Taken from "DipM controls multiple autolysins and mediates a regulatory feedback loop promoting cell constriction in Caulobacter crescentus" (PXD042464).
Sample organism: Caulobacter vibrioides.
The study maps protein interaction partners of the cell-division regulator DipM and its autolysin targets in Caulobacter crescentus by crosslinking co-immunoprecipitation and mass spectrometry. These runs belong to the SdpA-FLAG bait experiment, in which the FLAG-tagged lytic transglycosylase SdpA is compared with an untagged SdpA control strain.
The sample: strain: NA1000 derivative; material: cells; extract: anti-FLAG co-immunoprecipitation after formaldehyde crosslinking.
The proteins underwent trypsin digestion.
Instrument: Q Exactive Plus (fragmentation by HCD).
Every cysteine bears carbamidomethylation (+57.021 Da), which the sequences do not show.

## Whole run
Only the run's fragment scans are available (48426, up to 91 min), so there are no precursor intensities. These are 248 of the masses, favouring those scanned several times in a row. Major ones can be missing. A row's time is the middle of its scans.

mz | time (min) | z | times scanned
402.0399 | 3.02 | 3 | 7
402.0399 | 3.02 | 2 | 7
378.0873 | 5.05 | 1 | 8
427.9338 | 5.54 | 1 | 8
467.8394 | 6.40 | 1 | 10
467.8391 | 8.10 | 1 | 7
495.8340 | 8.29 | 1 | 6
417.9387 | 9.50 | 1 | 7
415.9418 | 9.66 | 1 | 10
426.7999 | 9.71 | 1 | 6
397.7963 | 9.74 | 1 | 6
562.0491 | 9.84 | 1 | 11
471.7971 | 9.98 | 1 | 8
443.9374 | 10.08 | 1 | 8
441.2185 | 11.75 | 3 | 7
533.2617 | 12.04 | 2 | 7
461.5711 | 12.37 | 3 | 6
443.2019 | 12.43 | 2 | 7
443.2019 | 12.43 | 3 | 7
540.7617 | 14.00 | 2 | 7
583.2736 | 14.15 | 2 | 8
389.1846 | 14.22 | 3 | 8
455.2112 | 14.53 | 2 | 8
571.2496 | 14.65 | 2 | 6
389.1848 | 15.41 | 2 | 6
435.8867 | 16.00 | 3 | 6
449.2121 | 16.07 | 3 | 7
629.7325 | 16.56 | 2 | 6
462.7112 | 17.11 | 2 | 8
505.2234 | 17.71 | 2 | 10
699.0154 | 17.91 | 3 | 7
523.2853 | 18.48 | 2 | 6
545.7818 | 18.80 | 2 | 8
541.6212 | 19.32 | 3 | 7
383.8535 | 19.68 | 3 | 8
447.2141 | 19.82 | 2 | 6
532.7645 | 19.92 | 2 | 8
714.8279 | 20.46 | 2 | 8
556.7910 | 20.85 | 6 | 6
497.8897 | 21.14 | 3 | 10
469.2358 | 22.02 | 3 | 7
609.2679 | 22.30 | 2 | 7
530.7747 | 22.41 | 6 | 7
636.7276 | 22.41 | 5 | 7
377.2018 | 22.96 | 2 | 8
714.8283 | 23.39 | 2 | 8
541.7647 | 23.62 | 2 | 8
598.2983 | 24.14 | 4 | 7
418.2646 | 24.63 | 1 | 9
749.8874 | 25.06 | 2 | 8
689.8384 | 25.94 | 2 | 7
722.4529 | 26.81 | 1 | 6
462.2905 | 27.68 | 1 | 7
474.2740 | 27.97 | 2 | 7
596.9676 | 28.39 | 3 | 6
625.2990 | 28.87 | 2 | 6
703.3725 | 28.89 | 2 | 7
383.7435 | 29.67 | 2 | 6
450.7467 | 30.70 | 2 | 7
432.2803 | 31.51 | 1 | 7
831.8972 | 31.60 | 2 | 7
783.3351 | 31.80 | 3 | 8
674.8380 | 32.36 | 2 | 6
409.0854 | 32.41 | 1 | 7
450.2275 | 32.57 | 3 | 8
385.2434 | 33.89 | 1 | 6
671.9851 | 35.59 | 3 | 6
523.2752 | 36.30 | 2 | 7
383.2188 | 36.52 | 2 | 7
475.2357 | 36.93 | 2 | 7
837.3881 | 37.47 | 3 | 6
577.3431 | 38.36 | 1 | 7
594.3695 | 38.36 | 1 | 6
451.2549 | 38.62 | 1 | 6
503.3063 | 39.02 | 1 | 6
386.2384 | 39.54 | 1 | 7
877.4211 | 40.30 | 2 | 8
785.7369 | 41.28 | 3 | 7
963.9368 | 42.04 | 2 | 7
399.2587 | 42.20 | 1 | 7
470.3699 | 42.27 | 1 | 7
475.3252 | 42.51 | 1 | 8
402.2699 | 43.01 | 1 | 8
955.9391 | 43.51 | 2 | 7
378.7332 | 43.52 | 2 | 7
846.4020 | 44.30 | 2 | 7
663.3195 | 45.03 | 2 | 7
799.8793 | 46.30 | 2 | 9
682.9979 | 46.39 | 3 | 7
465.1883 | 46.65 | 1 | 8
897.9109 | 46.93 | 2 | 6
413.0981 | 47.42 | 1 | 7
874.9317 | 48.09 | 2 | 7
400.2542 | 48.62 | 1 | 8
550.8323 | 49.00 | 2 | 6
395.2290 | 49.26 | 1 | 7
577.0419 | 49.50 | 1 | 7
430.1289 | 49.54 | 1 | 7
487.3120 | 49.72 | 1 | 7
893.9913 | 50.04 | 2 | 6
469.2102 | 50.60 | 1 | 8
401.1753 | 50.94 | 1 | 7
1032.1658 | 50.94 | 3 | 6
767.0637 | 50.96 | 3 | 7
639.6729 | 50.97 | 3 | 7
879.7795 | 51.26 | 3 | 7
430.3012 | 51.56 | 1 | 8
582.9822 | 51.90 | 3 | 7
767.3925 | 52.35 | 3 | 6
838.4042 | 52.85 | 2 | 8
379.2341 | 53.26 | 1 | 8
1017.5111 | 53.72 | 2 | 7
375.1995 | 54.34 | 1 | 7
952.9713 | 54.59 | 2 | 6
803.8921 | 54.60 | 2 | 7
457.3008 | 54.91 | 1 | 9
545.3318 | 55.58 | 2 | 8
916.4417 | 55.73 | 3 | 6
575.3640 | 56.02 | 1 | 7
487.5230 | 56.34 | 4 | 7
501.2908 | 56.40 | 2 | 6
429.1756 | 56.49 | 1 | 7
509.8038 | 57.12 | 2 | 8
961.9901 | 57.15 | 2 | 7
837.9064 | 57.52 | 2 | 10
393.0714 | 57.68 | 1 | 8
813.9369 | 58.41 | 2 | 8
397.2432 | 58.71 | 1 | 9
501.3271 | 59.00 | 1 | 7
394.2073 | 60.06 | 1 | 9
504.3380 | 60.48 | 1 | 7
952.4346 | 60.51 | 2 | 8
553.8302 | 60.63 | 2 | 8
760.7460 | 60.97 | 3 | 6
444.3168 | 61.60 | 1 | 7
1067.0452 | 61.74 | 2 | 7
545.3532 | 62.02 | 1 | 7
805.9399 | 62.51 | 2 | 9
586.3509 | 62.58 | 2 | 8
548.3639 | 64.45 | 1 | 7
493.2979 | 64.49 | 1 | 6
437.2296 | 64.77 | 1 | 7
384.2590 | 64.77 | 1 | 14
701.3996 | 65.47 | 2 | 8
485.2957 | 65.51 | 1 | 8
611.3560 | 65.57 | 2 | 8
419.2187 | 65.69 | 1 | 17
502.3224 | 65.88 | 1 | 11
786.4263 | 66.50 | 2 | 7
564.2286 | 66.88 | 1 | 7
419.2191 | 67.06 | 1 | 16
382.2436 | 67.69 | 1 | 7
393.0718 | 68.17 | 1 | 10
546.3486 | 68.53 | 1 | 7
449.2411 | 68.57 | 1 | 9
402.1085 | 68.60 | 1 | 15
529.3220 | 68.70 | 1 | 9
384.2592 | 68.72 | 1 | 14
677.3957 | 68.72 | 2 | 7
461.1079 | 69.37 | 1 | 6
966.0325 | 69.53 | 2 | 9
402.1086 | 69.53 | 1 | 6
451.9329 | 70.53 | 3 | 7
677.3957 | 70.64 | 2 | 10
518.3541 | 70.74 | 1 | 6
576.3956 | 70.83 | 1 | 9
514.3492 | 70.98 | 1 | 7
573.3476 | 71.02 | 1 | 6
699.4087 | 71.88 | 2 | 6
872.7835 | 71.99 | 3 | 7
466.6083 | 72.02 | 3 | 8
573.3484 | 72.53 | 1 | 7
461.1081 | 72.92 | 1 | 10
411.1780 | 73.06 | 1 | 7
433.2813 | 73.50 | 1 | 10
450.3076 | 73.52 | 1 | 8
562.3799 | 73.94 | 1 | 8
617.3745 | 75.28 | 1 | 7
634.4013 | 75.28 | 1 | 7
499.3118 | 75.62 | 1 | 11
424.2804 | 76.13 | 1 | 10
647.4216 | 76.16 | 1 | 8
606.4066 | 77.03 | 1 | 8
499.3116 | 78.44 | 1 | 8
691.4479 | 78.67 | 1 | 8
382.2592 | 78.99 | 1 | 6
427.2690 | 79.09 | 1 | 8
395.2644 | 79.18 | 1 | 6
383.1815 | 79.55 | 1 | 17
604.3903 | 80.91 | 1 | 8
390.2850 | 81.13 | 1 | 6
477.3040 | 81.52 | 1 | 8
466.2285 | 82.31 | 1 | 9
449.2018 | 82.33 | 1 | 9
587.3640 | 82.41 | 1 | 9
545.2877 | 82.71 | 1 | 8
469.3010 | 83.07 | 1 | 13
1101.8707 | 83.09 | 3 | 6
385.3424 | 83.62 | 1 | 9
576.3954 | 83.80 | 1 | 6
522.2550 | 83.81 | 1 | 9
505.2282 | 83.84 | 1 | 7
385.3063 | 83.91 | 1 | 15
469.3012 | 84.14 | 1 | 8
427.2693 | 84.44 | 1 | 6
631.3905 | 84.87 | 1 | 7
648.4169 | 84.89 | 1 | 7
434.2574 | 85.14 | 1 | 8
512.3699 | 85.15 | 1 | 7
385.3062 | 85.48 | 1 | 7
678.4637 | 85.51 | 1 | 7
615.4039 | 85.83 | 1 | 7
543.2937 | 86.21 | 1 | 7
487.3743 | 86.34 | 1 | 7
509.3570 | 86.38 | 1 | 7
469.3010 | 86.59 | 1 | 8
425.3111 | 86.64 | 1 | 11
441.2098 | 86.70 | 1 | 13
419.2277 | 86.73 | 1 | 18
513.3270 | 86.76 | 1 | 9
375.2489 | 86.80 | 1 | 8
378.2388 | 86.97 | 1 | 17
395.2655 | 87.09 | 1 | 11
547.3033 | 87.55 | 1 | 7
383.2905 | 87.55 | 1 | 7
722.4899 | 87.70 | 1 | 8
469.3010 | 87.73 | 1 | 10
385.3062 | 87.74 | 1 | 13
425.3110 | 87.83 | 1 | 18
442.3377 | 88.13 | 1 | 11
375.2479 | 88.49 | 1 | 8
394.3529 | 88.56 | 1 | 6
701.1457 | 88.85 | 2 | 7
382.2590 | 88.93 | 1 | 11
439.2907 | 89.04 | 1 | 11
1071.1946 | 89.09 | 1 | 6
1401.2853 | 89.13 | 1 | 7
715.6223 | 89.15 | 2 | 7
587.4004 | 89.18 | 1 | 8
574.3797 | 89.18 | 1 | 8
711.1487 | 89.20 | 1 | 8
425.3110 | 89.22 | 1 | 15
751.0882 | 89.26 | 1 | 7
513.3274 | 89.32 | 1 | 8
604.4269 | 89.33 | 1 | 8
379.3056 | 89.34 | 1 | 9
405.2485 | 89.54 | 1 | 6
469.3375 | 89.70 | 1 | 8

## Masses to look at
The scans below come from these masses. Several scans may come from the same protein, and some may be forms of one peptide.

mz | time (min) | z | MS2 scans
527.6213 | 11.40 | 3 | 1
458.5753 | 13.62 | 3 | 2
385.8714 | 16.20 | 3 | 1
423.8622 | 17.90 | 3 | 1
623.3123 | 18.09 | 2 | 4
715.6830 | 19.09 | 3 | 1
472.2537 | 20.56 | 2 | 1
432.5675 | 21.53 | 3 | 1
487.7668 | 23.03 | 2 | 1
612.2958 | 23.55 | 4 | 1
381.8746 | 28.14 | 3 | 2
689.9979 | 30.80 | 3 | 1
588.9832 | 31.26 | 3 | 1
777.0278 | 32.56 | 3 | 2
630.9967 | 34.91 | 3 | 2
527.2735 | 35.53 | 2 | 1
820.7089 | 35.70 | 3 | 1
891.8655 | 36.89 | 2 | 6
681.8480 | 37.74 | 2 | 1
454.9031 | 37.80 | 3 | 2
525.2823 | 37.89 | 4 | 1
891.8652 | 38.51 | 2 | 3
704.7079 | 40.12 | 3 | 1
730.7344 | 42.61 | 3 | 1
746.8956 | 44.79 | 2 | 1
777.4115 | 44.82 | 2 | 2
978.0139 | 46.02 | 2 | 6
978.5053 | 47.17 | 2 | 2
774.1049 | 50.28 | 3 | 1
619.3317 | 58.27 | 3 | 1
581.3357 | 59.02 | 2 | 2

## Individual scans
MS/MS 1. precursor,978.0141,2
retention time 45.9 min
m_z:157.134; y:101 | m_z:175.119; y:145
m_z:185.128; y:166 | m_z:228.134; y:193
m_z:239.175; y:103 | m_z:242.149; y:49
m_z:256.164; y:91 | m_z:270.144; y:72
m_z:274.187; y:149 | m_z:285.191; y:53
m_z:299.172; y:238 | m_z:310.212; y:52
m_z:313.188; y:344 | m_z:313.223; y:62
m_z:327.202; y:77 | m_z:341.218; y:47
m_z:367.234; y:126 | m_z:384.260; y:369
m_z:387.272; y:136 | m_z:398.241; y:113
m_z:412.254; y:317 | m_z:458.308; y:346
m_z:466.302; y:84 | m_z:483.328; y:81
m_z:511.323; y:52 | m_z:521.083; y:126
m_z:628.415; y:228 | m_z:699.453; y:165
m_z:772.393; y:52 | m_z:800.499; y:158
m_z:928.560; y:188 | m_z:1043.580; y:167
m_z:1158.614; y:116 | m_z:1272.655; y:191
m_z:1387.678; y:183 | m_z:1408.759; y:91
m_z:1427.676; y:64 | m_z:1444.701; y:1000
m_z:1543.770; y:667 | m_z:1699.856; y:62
Proposed sequence: ALAGVVGDNDDQTAGIAIVR [very strong, 99%]
Peak assignments:
157.13	a2
175.12	y1
185.13	b2
228.13	int. AGV
242.15	int. LAG
256.16	b3
274.19	y2
285.19	a4
313.19	b4
327.20	int. AGVV
341.22	int. LAGV
384.26	a5
387.27	y3
412.25	b5
458.31	y4
483.33	a6
511.32	b6
628.42	y6
699.45	y7
772.39	y15^2
800.50	y8
928.56	y9
1043.58	y10
1158.61	y11
1272.66	y12
1387.68	y13
1427.68	y14-NH3
1444.70	y14
1543.77	y15
1699.86	y17

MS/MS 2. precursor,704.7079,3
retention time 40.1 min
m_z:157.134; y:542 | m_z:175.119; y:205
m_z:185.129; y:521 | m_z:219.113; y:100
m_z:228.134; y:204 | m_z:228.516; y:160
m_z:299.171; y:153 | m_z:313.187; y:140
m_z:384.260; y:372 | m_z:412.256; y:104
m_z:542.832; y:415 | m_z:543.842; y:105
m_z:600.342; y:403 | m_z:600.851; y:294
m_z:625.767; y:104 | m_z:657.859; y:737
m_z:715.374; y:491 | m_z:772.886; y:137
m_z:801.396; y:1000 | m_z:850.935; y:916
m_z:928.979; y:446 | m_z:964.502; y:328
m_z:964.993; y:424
Relative to scan 1, this peptide measures about 157.09 Da heavier. The peaks in common include that scan's b2, b4, b5 and y1. Shifted by that mass, divided by the ion's charge: that scan's y15^2 to 850.94 (y16^2 here).
Proposed sequence: ALAGVVGDN[Deamidated]DDQTAGIAIVRR [very strong, 99%]
Peak assignments:
157.13	a2
175.12	y1
185.13	b2
228.13	int. AGV
313.19	b4
384.26	a5
412.26	b5
542.83	y10^2
600.34	y11^2
657.86	y12^2
715.37	y13^2
772.89	y14^2
801.40	y15^2
850.94	y16^2
928.98	y18^2
964.50	y19^2

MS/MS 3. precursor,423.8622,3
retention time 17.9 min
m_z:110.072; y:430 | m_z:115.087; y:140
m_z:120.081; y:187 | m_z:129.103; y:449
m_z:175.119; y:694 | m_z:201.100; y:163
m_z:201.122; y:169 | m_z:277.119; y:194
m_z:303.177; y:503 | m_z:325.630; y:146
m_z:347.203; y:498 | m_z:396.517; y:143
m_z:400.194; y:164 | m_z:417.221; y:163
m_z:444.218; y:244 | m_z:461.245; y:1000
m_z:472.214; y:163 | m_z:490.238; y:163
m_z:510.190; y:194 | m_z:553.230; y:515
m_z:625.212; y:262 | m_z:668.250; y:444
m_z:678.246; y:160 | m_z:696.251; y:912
Proposed sequence: DRVDDALNATR, carrying an aluminium ion in place of three protons (+23.958 Da) at an undetermined site [strong, 90%]
Peak assignments:
175.12	y1
347.20	y3
444.22	y4-NH3
461.25	y4
510.19	b4
625.21	b5
678.25	b6-H2O
696.25	b6

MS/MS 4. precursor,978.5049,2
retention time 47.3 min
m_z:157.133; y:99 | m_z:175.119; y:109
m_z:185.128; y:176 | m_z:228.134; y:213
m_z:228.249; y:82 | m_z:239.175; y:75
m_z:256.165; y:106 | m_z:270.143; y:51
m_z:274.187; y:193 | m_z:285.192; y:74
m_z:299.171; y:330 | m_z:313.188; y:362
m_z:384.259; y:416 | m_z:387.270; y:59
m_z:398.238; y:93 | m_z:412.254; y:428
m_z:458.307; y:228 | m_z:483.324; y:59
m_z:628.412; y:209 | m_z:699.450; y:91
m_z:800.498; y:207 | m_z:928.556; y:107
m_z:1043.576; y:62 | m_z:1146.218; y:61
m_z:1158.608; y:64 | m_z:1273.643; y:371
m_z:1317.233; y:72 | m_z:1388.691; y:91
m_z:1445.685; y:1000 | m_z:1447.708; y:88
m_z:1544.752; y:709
Against scan 1, this peptide measures about 0.98 Da heavier. The peaks in common include scan 1's y3, y4, y6, y7, y8, y9, y10 and y11. Shifted by that mass: that scan's y12 to 1273.64, y14 to 1445.69, y15 to 1544.75.
Proposed sequence: ALAGVVGDN[Deamidated]DDQTAGIAIVR [very strong, 99%]
Peak assignments:
157.13	a2
175.12	y1
185.13	b2
228.13	int. AGV
256.17	b3
274.19	y2
285.19	a4
313.19	b4
384.26	a5
387.27	y3
412.25	b5
458.31	y4
628.41	y6
699.45	y7
800.50	y8
928.56	y9
1043.58	y10
1158.61	y11
1273.64	y12
1445.69	y14
1544.75	y15

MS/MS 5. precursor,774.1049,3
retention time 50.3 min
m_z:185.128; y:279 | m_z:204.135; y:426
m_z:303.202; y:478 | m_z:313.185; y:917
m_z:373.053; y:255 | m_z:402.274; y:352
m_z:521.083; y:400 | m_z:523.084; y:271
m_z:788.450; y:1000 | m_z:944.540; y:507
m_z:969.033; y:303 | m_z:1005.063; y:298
Proposed sequence: ALQAPIRQIAENAGVEGSIVVGK [strong, 90%]
Peak assignments:
185.13	b2
204.14	y2
303.20	y3
313.19	b3
402.27	y4
788.45	y8
944.54	y10
969.03	y19^2

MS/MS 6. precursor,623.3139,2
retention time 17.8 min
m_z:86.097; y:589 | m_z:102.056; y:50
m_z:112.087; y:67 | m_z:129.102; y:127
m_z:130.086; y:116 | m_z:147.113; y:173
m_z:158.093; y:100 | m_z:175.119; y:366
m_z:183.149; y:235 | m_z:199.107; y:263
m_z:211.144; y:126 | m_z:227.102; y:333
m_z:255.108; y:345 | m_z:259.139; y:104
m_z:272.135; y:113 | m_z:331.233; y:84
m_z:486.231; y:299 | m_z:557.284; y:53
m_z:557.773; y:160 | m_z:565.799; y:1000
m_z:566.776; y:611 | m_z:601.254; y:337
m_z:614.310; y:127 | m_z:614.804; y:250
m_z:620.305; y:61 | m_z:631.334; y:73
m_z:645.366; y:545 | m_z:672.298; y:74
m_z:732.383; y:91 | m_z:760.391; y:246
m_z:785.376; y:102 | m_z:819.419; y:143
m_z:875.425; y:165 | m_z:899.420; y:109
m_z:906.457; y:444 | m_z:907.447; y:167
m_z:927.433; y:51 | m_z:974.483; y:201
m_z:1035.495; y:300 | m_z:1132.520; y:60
Against scan 3, the neutral mass is about 23.95 Da lighter. Shared peaks include that scan's y1. Shifted by that mass: that scan's b4 to 486.23, b5 to 601.25, b6 to 672.30.
Proposed sequence: DRVDDALNATR [very strong, 99%]
Peak assignments:
86.10	imm L/I
112.09	imm R-NH3
158.09	y1-NH3
175.12	y1
255.11	b2-NH3
259.14	y2-NH3
272.14	b2
486.23	b4
557.28	y10-NH3^2
565.80	y10^2
601.25	b5
614.31	parent-H2O^2
614.80	parent-NH3^2
645.37	y6
672.30	b6
760.39	y7
785.38	b7
875.43	y8
899.42	b8
974.48	y9

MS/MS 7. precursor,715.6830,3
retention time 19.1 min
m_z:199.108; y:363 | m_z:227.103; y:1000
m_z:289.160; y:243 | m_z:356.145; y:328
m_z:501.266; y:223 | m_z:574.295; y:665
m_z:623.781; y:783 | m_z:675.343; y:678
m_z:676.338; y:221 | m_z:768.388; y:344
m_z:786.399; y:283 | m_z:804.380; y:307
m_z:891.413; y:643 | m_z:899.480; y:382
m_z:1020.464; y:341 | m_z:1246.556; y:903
Proposed sequence: SPSKTPSTIPEESETGVEGGR [strong, 90%]
Peak assignments:
199.11	int. TP
227.10	int. PE
289.16	y3
356.15	int. PEE
501.27	b5
574.30	y6
623.78	y12^2
675.34	y7
768.39	b8-H2O
786.40	b8
804.38	y8
891.41	y9
899.48	b9
1020.46	y10
1246.56	y12

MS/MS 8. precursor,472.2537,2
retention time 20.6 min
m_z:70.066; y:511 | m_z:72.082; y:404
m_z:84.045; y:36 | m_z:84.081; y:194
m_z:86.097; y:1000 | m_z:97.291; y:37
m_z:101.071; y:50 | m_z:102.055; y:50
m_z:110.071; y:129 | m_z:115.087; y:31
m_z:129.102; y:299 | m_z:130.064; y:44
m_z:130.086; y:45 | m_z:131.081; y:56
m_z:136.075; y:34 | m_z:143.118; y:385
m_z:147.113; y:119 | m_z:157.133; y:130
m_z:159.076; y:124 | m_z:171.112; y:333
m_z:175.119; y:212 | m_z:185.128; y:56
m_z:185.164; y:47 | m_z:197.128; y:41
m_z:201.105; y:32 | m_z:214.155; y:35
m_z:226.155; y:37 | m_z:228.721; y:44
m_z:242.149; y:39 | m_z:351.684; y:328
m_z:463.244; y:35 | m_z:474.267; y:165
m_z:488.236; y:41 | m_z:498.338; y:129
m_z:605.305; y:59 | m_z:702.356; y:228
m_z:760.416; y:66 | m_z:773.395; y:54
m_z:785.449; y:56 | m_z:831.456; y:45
Proposed sequence: AVAPMVAER [very strong, 99%]
Peak assignments:
70.07	imm P
72.08	imm V
84.05	imm E-H2O
102.06	imm E
143.12	a2
171.11	b2
175.12	y1
214.16	a3
242.15	b3
351.68	y6^2
463.24	parent-H2O^2
474.27	y4
605.31	y5
702.36	y6
773.40	y7

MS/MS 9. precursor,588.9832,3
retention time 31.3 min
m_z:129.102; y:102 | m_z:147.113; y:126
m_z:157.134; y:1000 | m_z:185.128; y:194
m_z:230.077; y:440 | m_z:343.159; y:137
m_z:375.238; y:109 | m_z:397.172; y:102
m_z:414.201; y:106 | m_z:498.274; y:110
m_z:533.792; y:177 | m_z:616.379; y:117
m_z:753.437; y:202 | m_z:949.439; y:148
Proposed sequence: AIDNLATANQHIQSLR [strong, 90%]
Peak assignments:
157.13	a2
185.13	b2
230.08	int. DN
375.24	y3
397.17	b4-NH3
414.20	b4
498.27	y8^2
533.79	y9^2
616.38	y5
753.44	y6

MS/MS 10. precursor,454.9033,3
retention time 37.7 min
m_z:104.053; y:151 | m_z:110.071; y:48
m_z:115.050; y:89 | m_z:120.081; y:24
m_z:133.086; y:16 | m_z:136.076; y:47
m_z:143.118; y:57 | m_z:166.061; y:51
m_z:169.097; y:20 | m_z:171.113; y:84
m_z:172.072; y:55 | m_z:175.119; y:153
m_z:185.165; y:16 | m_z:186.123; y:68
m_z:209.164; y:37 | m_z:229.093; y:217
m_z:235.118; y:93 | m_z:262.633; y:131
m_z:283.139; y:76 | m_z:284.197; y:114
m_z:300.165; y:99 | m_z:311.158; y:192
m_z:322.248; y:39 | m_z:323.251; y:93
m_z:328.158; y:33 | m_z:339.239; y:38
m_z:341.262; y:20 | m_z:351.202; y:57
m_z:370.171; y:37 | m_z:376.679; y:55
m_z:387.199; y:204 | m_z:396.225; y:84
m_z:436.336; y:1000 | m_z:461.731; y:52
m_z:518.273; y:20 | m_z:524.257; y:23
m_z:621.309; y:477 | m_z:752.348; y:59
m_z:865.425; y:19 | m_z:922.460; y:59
Proposed sequence: GGNVLGLMPHPDR [very strong, 99%]
Peak assignments:
104.05	imm M
110.07	imm H
115.05	b2
143.12	int. LG-CO
171.11	int. LG
172.07	int. GN
175.12	y1
229.09	b3
235.12	int. PH
262.63	y4^2
284.20	int. LGL
300.17	a4
311.16	y5^2
328.16	b4
370.17	y3-NH3
376.68	y6^2
387.20	y3
461.73	y8^2
518.27	y9^2
524.26	y4
621.31	y5
752.35	y6
865.43	y7
922.46	y8

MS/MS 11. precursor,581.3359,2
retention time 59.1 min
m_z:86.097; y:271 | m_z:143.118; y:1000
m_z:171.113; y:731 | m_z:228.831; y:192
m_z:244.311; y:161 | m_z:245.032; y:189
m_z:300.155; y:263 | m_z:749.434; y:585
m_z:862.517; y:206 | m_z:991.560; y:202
Proposed sequence: LADIEKLFGR [weak, 60%]
Peak assignments:
86.10	imm L/I
300.16	b3
749.43	y6
862.52	y7

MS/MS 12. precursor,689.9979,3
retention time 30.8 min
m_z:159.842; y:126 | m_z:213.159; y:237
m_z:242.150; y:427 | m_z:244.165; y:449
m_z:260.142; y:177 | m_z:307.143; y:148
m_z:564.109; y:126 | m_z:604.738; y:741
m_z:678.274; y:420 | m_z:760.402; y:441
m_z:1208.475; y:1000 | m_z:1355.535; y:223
Proposed sequence: MKAAVIVFPGSNCDRDCK [weak, 60%]
Peak assignments:
213.16	int. VI
242.15	int. AAV
260.14	b2
307.14	y2
604.74	y10^2
678.27	y11^2
1208.48	y10
1355.54	y11

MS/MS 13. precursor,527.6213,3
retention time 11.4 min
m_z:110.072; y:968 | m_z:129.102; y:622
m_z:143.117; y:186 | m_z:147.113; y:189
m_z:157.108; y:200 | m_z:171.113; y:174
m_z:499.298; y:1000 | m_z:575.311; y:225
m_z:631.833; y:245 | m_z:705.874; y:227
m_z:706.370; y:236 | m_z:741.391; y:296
Proposed sequence: VASALRAEAHGGAAATK [strong, 90%]
Peak assignments:
110.07	imm H
129.10	y1-H2O
143.12	a2
147.11	y1
171.11	b2
575.31	y7
631.83	b14^2
705.87	y15^2
706.37	y15^2+i
741.39	y16^2

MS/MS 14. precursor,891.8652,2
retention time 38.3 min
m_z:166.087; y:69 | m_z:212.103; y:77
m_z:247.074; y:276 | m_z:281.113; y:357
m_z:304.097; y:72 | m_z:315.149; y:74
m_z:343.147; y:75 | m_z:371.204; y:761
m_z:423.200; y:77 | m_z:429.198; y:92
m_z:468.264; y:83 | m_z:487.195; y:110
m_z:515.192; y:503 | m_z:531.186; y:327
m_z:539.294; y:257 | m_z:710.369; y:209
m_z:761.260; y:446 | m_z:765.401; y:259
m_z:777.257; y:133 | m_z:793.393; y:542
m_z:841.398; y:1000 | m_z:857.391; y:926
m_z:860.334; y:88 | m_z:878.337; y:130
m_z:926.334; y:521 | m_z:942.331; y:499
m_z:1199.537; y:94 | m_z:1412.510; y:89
Proposed sequence: KGGGAPAGGGMPGGM[Oxidation]GDMDF [weak, 50%]; KGGGAPAGGGM[Oxidation]PGGMGDMDF [very weak, 30%]; KGGGAPAGGGMPGGMGDM[Oxidation]DF [very weak, 10%]
Peak assignments for the leading candidate:
166.09	y1
212.10	int. PGG
247.07	int. DM
281.11	y2
304.10	int. GDM
343.15	int. GGMP
371.20	b5
468.26	b6
531.19	int. PGGM[Oxidation]GD
539.29	b7
710.37	b10
841.40	b11
878.34	y9-CH4SO
942.33	y9
1199.54	b15
1412.51	y15

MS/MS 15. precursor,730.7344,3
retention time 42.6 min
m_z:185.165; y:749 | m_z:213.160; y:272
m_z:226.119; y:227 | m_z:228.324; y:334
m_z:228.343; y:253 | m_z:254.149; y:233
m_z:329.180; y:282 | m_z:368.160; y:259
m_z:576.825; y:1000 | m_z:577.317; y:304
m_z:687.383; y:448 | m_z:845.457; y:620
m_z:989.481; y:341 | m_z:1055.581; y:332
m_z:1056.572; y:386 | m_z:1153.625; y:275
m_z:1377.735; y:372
Proposed sequence: ISAAVTAAQPAGPPLSASSLQPR [weak, 60%]
Peak assignments:
226.12	int. QP
254.15	b3-H2O
576.83	y11^2
687.38	y6
845.46	y8
1055.58	y10
1377.74	y14

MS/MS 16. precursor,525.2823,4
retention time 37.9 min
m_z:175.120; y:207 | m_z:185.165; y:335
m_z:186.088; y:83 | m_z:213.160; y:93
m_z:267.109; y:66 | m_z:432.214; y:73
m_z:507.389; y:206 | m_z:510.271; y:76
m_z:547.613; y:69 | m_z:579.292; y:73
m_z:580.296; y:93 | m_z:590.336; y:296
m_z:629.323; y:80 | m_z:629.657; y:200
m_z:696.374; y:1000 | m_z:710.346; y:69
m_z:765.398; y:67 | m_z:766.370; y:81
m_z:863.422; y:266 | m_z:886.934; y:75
Proposed sequence: VLIDEHPDAYYVRPALAR [strong, 90%]
Peak assignments:
175.12	y1
185.17	a2
213.16	b2
267.11	int. EH
510.27	y13^3
590.34	y10^2
629.32	y16^3
696.37	y12^2
886.93	y15^2

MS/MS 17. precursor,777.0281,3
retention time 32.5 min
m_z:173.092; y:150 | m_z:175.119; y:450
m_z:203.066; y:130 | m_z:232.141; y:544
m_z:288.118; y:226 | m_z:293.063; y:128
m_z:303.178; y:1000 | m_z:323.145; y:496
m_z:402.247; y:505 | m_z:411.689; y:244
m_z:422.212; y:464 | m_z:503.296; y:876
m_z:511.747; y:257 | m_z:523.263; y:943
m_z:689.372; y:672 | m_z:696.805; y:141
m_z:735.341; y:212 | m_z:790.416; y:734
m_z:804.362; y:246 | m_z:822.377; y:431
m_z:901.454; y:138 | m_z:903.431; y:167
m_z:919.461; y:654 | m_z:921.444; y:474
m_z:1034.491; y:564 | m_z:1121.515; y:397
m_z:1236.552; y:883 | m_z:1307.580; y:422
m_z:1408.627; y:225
Proposed sequence: NAHVTPDSVTADSDETWTVAGR [very strong, 99%]
Peak assignments:
173.09	int. TA
175.12	y1
203.07	int. DS
232.14	y2
288.12	int. TAD
303.18	y3
323.15	b3
402.25	y4
411.69	b8^2
422.21	b4
503.30	y5
511.75	b10^2
523.26	b5
689.37	y6
696.81	b14-H2O^2
735.34	b7
790.42	y7
804.36	b8-H2O
822.38	b8
901.45	y8-H2O
903.43	b9-H2O
919.46	y8
921.44	b9
1034.49	y9
1121.52	y10
1236.55	y11
1307.58	y12
1408.63	y13

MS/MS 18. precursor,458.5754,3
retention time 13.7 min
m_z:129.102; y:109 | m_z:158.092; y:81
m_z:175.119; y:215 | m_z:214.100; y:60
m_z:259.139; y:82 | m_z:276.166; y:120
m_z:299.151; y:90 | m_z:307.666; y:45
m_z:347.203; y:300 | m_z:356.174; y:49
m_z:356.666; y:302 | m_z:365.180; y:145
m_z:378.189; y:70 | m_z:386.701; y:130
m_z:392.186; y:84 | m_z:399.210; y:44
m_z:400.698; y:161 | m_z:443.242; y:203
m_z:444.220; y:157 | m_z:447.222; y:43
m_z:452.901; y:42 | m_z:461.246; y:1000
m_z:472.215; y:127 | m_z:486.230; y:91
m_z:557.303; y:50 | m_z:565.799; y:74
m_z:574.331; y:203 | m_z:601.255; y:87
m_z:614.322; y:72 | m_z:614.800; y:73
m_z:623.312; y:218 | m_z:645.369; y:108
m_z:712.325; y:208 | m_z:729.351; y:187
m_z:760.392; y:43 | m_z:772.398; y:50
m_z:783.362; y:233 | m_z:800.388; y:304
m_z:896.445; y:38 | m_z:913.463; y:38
Compared with scan 6, the neutral mass is about 128.09 Da heavier. The peaks in common include scan 6's y1, y6, y7 and y10^2. Shifted by that mass: scan 6's b4 to 614.32 (b5 here), b5 to 729.35 (b6 here), b6 to 800.39 (b7 here).
Proposed sequence: KDRVDDALNATR [very strong, 99%]
Peak assignments:
158.09	y1-NH3
175.12	y1
259.14	y2-NH3
276.17	y2
299.15	b5-NH3^2
307.67	b5^2
347.20	y3
356.17	b6-H2O^2
356.67	b6-NH3^2
365.18	b6^2
392.19	b7-NH3^2
400.70	b7^2
444.22	y4-NH3
452.90	parent-NH3^3
461.25	y4
486.23	int. DRVD
557.30	y5-NH3
565.80	y10^2
574.33	y5
614.32	b5
614.80	y11-NH3^2
623.31	y11^2
645.37	y6
712.33	b6-NH3
729.35	b6
760.39	y7
772.40	a7
783.36	b7-NH3
800.39	b7
896.45	b8-NH3

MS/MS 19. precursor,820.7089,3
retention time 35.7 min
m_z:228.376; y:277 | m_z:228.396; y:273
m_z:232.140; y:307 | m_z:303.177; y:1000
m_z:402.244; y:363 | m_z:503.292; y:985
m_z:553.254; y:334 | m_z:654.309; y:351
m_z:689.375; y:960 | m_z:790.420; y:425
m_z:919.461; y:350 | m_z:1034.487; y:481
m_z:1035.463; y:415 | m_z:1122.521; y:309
Against scan 17, the neutral mass is about 131.04 Da heavier. Shared peaks include scan 17's y2, y3, y4, y5, y6, y7, y8 and y9. Moved by the same mass: that scan's b4 to 553.25 (b5 here).
Proposed sequence: MNAHVTPDSVTADSDETWTVAGR [strong, 90%]
Peak assignments:
232.14	y2
303.18	y3
402.24	y4
503.29	y5
553.25	b5
689.38	y6
790.42	y7
919.46	y8
1034.49	y9
1035.46	b10-NH3

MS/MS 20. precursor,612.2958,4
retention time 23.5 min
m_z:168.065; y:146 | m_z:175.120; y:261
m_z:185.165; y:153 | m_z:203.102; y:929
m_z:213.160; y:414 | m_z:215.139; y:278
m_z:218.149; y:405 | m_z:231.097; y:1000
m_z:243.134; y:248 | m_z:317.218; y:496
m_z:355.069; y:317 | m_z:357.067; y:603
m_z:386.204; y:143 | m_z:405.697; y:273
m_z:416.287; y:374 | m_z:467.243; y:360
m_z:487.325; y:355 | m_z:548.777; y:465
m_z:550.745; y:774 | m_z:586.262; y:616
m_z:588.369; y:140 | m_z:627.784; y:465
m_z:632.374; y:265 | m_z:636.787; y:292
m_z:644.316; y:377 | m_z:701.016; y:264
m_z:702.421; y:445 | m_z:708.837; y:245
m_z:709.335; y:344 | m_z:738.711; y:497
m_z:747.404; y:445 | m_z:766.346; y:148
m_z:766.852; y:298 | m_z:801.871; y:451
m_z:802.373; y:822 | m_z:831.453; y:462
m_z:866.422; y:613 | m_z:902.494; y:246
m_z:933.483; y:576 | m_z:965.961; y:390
Proposed sequence: IETHHGYFDATQGSAENTAVVAK [very strong, 99%]
Peak assignments:
215.14	a2
218.15	y2
243.13	b2
317.22	y3
386.20	int. NTAV
416.29	y4
487.33	y5
550.75	b9^2
586.26	b10^2
588.37	y6
627.78	b11-H2O^2
636.79	b11^2
702.42	y7
831.45	y8
902.49	y9

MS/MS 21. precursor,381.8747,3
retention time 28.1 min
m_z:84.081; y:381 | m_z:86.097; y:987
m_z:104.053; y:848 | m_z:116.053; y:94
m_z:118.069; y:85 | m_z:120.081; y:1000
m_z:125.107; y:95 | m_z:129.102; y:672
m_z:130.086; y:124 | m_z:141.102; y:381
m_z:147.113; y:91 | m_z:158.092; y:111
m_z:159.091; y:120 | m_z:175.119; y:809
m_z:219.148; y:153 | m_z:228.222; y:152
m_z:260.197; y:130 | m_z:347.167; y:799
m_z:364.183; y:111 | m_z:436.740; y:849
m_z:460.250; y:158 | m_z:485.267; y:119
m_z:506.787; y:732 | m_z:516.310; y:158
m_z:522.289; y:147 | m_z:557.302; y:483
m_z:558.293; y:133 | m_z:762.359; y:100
Proposed sequence: none found

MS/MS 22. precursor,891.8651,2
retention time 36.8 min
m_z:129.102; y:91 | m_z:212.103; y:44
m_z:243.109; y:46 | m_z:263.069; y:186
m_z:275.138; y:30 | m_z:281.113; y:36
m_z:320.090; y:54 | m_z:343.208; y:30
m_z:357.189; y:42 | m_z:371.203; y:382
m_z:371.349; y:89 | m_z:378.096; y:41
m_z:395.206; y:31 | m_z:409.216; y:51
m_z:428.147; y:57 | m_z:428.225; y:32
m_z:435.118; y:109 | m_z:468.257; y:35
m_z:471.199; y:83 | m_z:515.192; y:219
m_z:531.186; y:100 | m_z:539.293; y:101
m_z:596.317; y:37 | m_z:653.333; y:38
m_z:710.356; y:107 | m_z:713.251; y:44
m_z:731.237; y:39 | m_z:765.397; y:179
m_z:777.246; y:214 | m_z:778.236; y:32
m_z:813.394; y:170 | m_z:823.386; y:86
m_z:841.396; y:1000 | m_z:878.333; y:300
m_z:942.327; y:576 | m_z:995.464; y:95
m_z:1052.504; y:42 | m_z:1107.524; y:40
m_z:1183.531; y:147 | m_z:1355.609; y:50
Proposed sequence: KGGGAPAGGGMPGGMGDM[Oxidation]DF [very strong, 99%]
Peak assignments:
212.10	int. PGG
243.11	int. GGGA
263.07	int. DM[Oxidation]
281.11	y2
320.09	int. GDM[Oxidation]
343.21	a5
371.20	b5
378.10	int. DM[Oxidation]D
428.15	y3
435.12	int. GDM[Oxidation]D
468.26	b6
471.20	int. PAGGGM
515.19	int. PGGMGD
539.29	b7
596.32	b8
653.33	b9
710.36	b10
731.24	y6
823.39	b11-H2O
841.40	b11
878.33	y9-CH4SO
942.33	y9
995.46	b13
1052.50	b14
1183.53	b15

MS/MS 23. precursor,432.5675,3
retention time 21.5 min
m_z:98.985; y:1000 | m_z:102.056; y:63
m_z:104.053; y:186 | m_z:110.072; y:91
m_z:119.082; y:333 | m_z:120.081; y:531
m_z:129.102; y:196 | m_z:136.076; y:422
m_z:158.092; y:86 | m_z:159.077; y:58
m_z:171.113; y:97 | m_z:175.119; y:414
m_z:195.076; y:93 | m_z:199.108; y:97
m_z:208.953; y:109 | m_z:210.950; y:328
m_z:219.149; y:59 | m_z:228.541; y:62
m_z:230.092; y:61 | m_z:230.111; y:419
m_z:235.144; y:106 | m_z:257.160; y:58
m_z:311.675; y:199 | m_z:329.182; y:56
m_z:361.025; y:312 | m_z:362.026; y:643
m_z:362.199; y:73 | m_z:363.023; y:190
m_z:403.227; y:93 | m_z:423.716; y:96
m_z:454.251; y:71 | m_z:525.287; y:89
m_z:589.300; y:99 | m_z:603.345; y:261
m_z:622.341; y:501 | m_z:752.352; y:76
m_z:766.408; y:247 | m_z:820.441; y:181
Proposed sequence: TQVFPTPAAHAR [very strong, 99%]
Peak assignments:
110.07	imm H
120.08	imm F
158.09	y1-NH3
175.12	y1
230.11	b2
311.68	y6^2
329.18	b3
362.20	y7^2
454.25	y4
525.29	y5
589.30	y11-NH3^2
622.34	y6
820.44	y8

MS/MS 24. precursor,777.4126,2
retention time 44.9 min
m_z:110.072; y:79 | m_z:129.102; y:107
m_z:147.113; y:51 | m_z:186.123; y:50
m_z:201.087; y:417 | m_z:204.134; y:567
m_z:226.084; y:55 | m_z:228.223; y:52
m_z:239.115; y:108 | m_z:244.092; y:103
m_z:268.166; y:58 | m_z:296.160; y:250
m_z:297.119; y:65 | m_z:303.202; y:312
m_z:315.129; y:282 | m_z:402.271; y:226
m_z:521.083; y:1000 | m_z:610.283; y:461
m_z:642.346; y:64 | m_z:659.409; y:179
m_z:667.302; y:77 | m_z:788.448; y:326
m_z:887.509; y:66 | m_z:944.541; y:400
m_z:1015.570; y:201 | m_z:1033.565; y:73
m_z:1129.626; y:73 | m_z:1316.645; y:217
Against scan 5, the neutral mass is about 766.48 Da lighter. Shared peaks include scan 5's y2, y3, y4, y8 and y10.
Proposed sequence: [Gln->pyro-Glu]-QIAENAGVEGSIVVGK [very strong, 99%]
Peak assignments:
129.10	y1-H2O
147.11	y1
186.12	y2-H2O
201.09	int. AE
204.13	y2
226.08	int. EN-H2O
244.09	int. EN
268.17	a3
296.16	b3
297.12	int. AEN-H2O
303.20	y3
315.13	int. AEN
402.27	y4
610.28	b6
659.41	y7
667.30	b7
788.45	y8
944.54	y10
1015.57	y11
1129.63	y12

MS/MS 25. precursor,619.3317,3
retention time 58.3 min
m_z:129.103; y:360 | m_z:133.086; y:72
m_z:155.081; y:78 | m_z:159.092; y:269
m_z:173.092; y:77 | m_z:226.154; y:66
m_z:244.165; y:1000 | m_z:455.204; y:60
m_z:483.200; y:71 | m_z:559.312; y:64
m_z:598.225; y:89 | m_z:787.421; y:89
Proposed sequence: EAGGWDLVKLEVLSDPK [weak, 60%]
Peak assignments:
129.10	y1-H2O
159.09	imm W
173.09	a2
226.15	y2-H2O
244.17	y2
483.20	b5-H2O
559.31	y5
598.23	b6-H2O
787.42	y7

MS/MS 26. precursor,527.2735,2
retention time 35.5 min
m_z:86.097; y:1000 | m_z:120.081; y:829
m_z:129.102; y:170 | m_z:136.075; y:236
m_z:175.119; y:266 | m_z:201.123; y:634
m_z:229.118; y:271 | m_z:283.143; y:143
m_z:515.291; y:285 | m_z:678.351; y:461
Proposed sequence: DLFYATPAR [very strong, 99%]
Peak assignments:
86.10	imm L/I
120.08	imm F
136.08	imm Y
175.12	y1
201.12	a2
229.12	b2
515.29	y5
678.35	y6

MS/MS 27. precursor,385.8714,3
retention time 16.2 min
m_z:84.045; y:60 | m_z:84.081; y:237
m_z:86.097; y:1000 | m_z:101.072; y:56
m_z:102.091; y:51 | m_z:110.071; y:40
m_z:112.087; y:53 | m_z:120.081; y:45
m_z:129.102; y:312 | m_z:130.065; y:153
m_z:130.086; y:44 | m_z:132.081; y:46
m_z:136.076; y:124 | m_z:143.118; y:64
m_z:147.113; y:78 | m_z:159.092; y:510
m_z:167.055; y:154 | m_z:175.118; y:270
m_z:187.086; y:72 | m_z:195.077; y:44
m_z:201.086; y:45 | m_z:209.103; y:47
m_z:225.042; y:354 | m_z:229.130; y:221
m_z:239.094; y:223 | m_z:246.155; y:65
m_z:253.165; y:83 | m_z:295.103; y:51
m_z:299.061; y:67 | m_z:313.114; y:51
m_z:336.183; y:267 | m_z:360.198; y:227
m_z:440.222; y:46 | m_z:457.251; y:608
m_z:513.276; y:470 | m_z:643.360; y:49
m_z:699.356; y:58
Proposed sequence: IRQDWPNAR [very strong, 99%]
Peak assignments:
84.05	imm Q-NH3
86.10	imm L/I
101.07	imm Q
112.09	imm R-NH3
159.09	imm W
175.12	y1
229.13	y4^2
246.16	y2
253.17	b2-NH3
360.20	y3
440.22	y4-NH3
457.25	y4
513.28	b4
699.36	b5

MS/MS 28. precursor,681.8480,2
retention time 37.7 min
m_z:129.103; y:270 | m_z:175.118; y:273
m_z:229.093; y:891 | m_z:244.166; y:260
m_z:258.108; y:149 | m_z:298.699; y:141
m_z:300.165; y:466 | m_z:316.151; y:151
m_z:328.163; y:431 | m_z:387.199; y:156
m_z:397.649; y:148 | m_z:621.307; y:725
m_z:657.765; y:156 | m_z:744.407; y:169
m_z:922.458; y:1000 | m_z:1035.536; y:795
Same neutral mass as scan 10, at another charge and at about the same time. The peaks in common include scan 10's b3, b4, y1, y3, y5 and y8.
Proposed sequence: GGNVLGLMPHPDR [very strong, 99%]
Peak assignments:
175.12	y1
229.09	b3
300.17	a4
328.16	b4
387.20	y3
621.31	y5
922.46	y8
1035.54	y9

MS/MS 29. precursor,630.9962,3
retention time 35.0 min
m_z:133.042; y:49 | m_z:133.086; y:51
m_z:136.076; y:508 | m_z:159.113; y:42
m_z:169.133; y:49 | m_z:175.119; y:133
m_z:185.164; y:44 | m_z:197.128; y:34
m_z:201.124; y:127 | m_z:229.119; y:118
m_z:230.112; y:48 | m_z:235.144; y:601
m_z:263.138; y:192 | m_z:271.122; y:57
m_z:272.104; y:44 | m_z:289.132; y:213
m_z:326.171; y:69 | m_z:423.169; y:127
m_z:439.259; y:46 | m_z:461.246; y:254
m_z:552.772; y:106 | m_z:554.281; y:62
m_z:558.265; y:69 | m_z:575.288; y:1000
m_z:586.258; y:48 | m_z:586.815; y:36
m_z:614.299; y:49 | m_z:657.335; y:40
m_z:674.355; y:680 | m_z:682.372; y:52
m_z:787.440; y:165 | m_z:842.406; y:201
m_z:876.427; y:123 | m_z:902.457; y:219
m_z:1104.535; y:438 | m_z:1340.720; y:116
Proposed sequence: YVCKPVELDIVNGQTR [very strong, 99%]
Peak assignments:
133.04	imm C(cam)
136.08	imm Y
169.13	int. PV-CO
175.12	y1
197.13	int. PV
201.12	int. VE-CO
229.12	int. VE
230.11	int. QT
235.14	a2
263.14	b2
289.13	int. CK
326.17	int. PVE
423.17	b3
461.25	y4
552.77	b9^2
554.28	int. PVELD
558.27	y5-NH3
575.29	y5
657.34	y6-NH3
674.36	y6
787.44	y7
876.43	b7
1104.54	b9
1340.72	y12

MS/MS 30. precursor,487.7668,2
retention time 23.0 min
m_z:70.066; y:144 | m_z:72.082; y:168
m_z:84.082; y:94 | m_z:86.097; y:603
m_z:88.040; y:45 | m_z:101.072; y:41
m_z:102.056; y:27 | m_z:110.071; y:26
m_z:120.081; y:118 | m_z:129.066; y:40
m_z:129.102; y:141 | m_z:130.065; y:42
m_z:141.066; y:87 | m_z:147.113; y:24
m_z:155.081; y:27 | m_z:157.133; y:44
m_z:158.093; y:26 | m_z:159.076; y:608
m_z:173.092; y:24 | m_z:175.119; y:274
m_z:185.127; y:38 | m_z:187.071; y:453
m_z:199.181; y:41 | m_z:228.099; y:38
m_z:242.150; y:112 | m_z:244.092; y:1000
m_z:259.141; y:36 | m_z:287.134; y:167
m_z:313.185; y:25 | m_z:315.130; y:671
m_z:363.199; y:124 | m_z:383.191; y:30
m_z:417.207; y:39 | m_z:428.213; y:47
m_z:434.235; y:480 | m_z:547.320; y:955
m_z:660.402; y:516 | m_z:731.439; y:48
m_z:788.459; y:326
Proposed sequence: DAGAIIASTR [very strong, 99%]
Peak assignments:
86.10	imm L/I
88.04	a1
101.07	int. AG-CO
129.07	int. AG
157.13	int. AI-CO
158.09	y1-NH3
159.08	a2
175.12	y1
185.13	int. AI
187.07	b2
242.15	int. GAI
244.09	b3
259.14	y2-NH3
287.13	a4
313.19	int. AGAI
315.13	b4
363.20	y3
417.21	y4-NH3
428.21	b5
434.24	y4
547.32	y5
660.40	y6
731.44	y7
788.46	y8

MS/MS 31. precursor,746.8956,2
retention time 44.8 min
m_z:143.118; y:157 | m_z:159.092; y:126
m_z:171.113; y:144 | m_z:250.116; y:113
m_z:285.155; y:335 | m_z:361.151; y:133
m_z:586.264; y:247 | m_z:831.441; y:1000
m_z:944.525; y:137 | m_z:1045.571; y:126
Proposed sequence: GLNYTLPMASAQVK [strong, 90%]
Peak assignments:
143.12	a2
171.11	b2
285.16	b3
586.26	int. PMASAQ
831.44	y8
944.53	y9
1045.57	y10

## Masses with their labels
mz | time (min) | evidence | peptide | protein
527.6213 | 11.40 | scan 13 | VASALRAEAHGGAAATK | PAS-containing EAL phosphodiesterase (A0A0H3C782)
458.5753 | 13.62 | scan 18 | KDRVDDALNATR | groEL
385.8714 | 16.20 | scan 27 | IRQDWPNAR | hfsJ
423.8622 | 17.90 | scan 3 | DRVDDALNATR plus an aluminium ion in place of three protons (+23.958 Da), site not determined | groEL
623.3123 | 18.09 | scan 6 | DRVDDALNATR | groEL
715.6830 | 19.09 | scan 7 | SPSKTPSTIPEESETGVEGGR | LacI-family transcriptional regulator (A0A0H3C7Q7)
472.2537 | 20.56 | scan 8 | AVAPMVAER | aldehyde dehydrogenase (NAD(+)) (A0A0H3C7Q9)
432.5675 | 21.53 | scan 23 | TQVFPTPAAHAR | aldehyde dehydrogenase (NAD(+)) (A0A0H3C7Q9)
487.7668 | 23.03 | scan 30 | DAGAIIASTR | Phosphoglycerate mutase (A0A0H3C9Z2)
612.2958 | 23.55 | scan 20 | IETHHGYFDATQGSAENTAVVAK | hfsJ
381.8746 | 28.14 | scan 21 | unknown | -
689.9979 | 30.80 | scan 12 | MKAAVIVFPGSNCDRDCK (uncertain) | purQ, if the peptide is right
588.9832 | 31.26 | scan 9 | AIDNLATANQHIQSLR | PAS-containing EAL phosphodiesterase (A0A0H3C782)
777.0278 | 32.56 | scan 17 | NAHVTPDSVTADSDETWTVAGR | thiG
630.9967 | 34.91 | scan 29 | YVCKPVELDIVNGQTR | purQ
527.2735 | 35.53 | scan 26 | DLFYATPAR | mutL
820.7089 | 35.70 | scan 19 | MNAHVTPDSVTADSDETWTVAGR | thiG
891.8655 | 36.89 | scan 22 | KGGGAPAGGGMPGGMGDM[Oxidation]DF | groEL
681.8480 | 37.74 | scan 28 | GGNVLGLMPHPDR | purQ
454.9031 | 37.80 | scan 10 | GGNVLGLMPHPDR | purQ
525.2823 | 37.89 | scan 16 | VLIDEHPDAYYVRPALAR | aldehyde dehydrogenase (NAD(+)) (A0A0H3C7Q9)
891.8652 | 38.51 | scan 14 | KGGGAPAGGGMPGGM[Oxidation]GDMDF (site uncertain) | groEL
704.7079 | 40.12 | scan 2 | ALAGVVGDN[Deamidated]DDQTAGIAIVRR | groEL
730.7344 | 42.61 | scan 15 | ISAAVTAAQPAGPPLSASSLQPR (uncertain) | PAS-containing EAL phosphodiesterase (A0A0H3C782), if the peptide is right
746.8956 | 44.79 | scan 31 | GLNYTLPMASAQVK | aroA
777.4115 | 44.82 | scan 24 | [Gln->pyro-Glu]-QIAENAGVEGSIVVGK | groEL
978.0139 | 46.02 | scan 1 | ALAGVVGDNDDQTAGIAIVR | groEL
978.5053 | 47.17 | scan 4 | ALAGVVGDN[Deamidated]DDQTAGIAIVR | groEL
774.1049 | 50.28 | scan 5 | ALQAPIRQIAENAGVEGSIVVGK | groEL
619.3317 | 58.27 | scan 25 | EAGGWDLVKLEVLSDPK (uncertain) | thiG, if the peptide is right
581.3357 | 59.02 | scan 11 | LADIEKLFGR (uncertain) | mutL, if the peptide is right

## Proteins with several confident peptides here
- Scans 1, 2, 3, 4, 5, 6, 14, 18, 22 and 24: 7 peptides of Chaperonin GroEL (groEL, B8H163). These scans cover residues 393-404, 425-468 and 528-547 of its 547 residues.
- Scans 8, 16 and 23: 3 peptides of aldehyde dehydrogenase (NAD(+)) (CCNA_01274, A0A0H3C7Q9). These scans cover residues 2-13, 246-254 and 366-383 of its 507 residues.
- Scans 9 and 13: 2 peptides of PAS-containing EAL phosphodiesterase (CCNA_01140, A0A0H3C782). These scans cover residues 176-192 and 399-414 of its 535 residues. Scan 15 may belong here too.
- Scans 10, 28 and 29: 2 peptides of Phosphoribosylformylglycinamidine synthase subunit PurQ (purQ, Q9A5F3). These scans cover residues 111-126 and 186-198 of its 220 residues. Scan 12 may belong here too.
- Scans 17 and 19: 2 peptides of Thiazole synthase (thiG, B8GWN0). These scans cover residues 1-23 of its 269 residues. Scan 25 may belong here too.
- Scans 20 and 27: 2 peptides of WecG/TagA-family glycosyltransferase HfsJ (hfsJ, A0A0H3C3R6). These scans cover residues 151-182 of its 306 residues.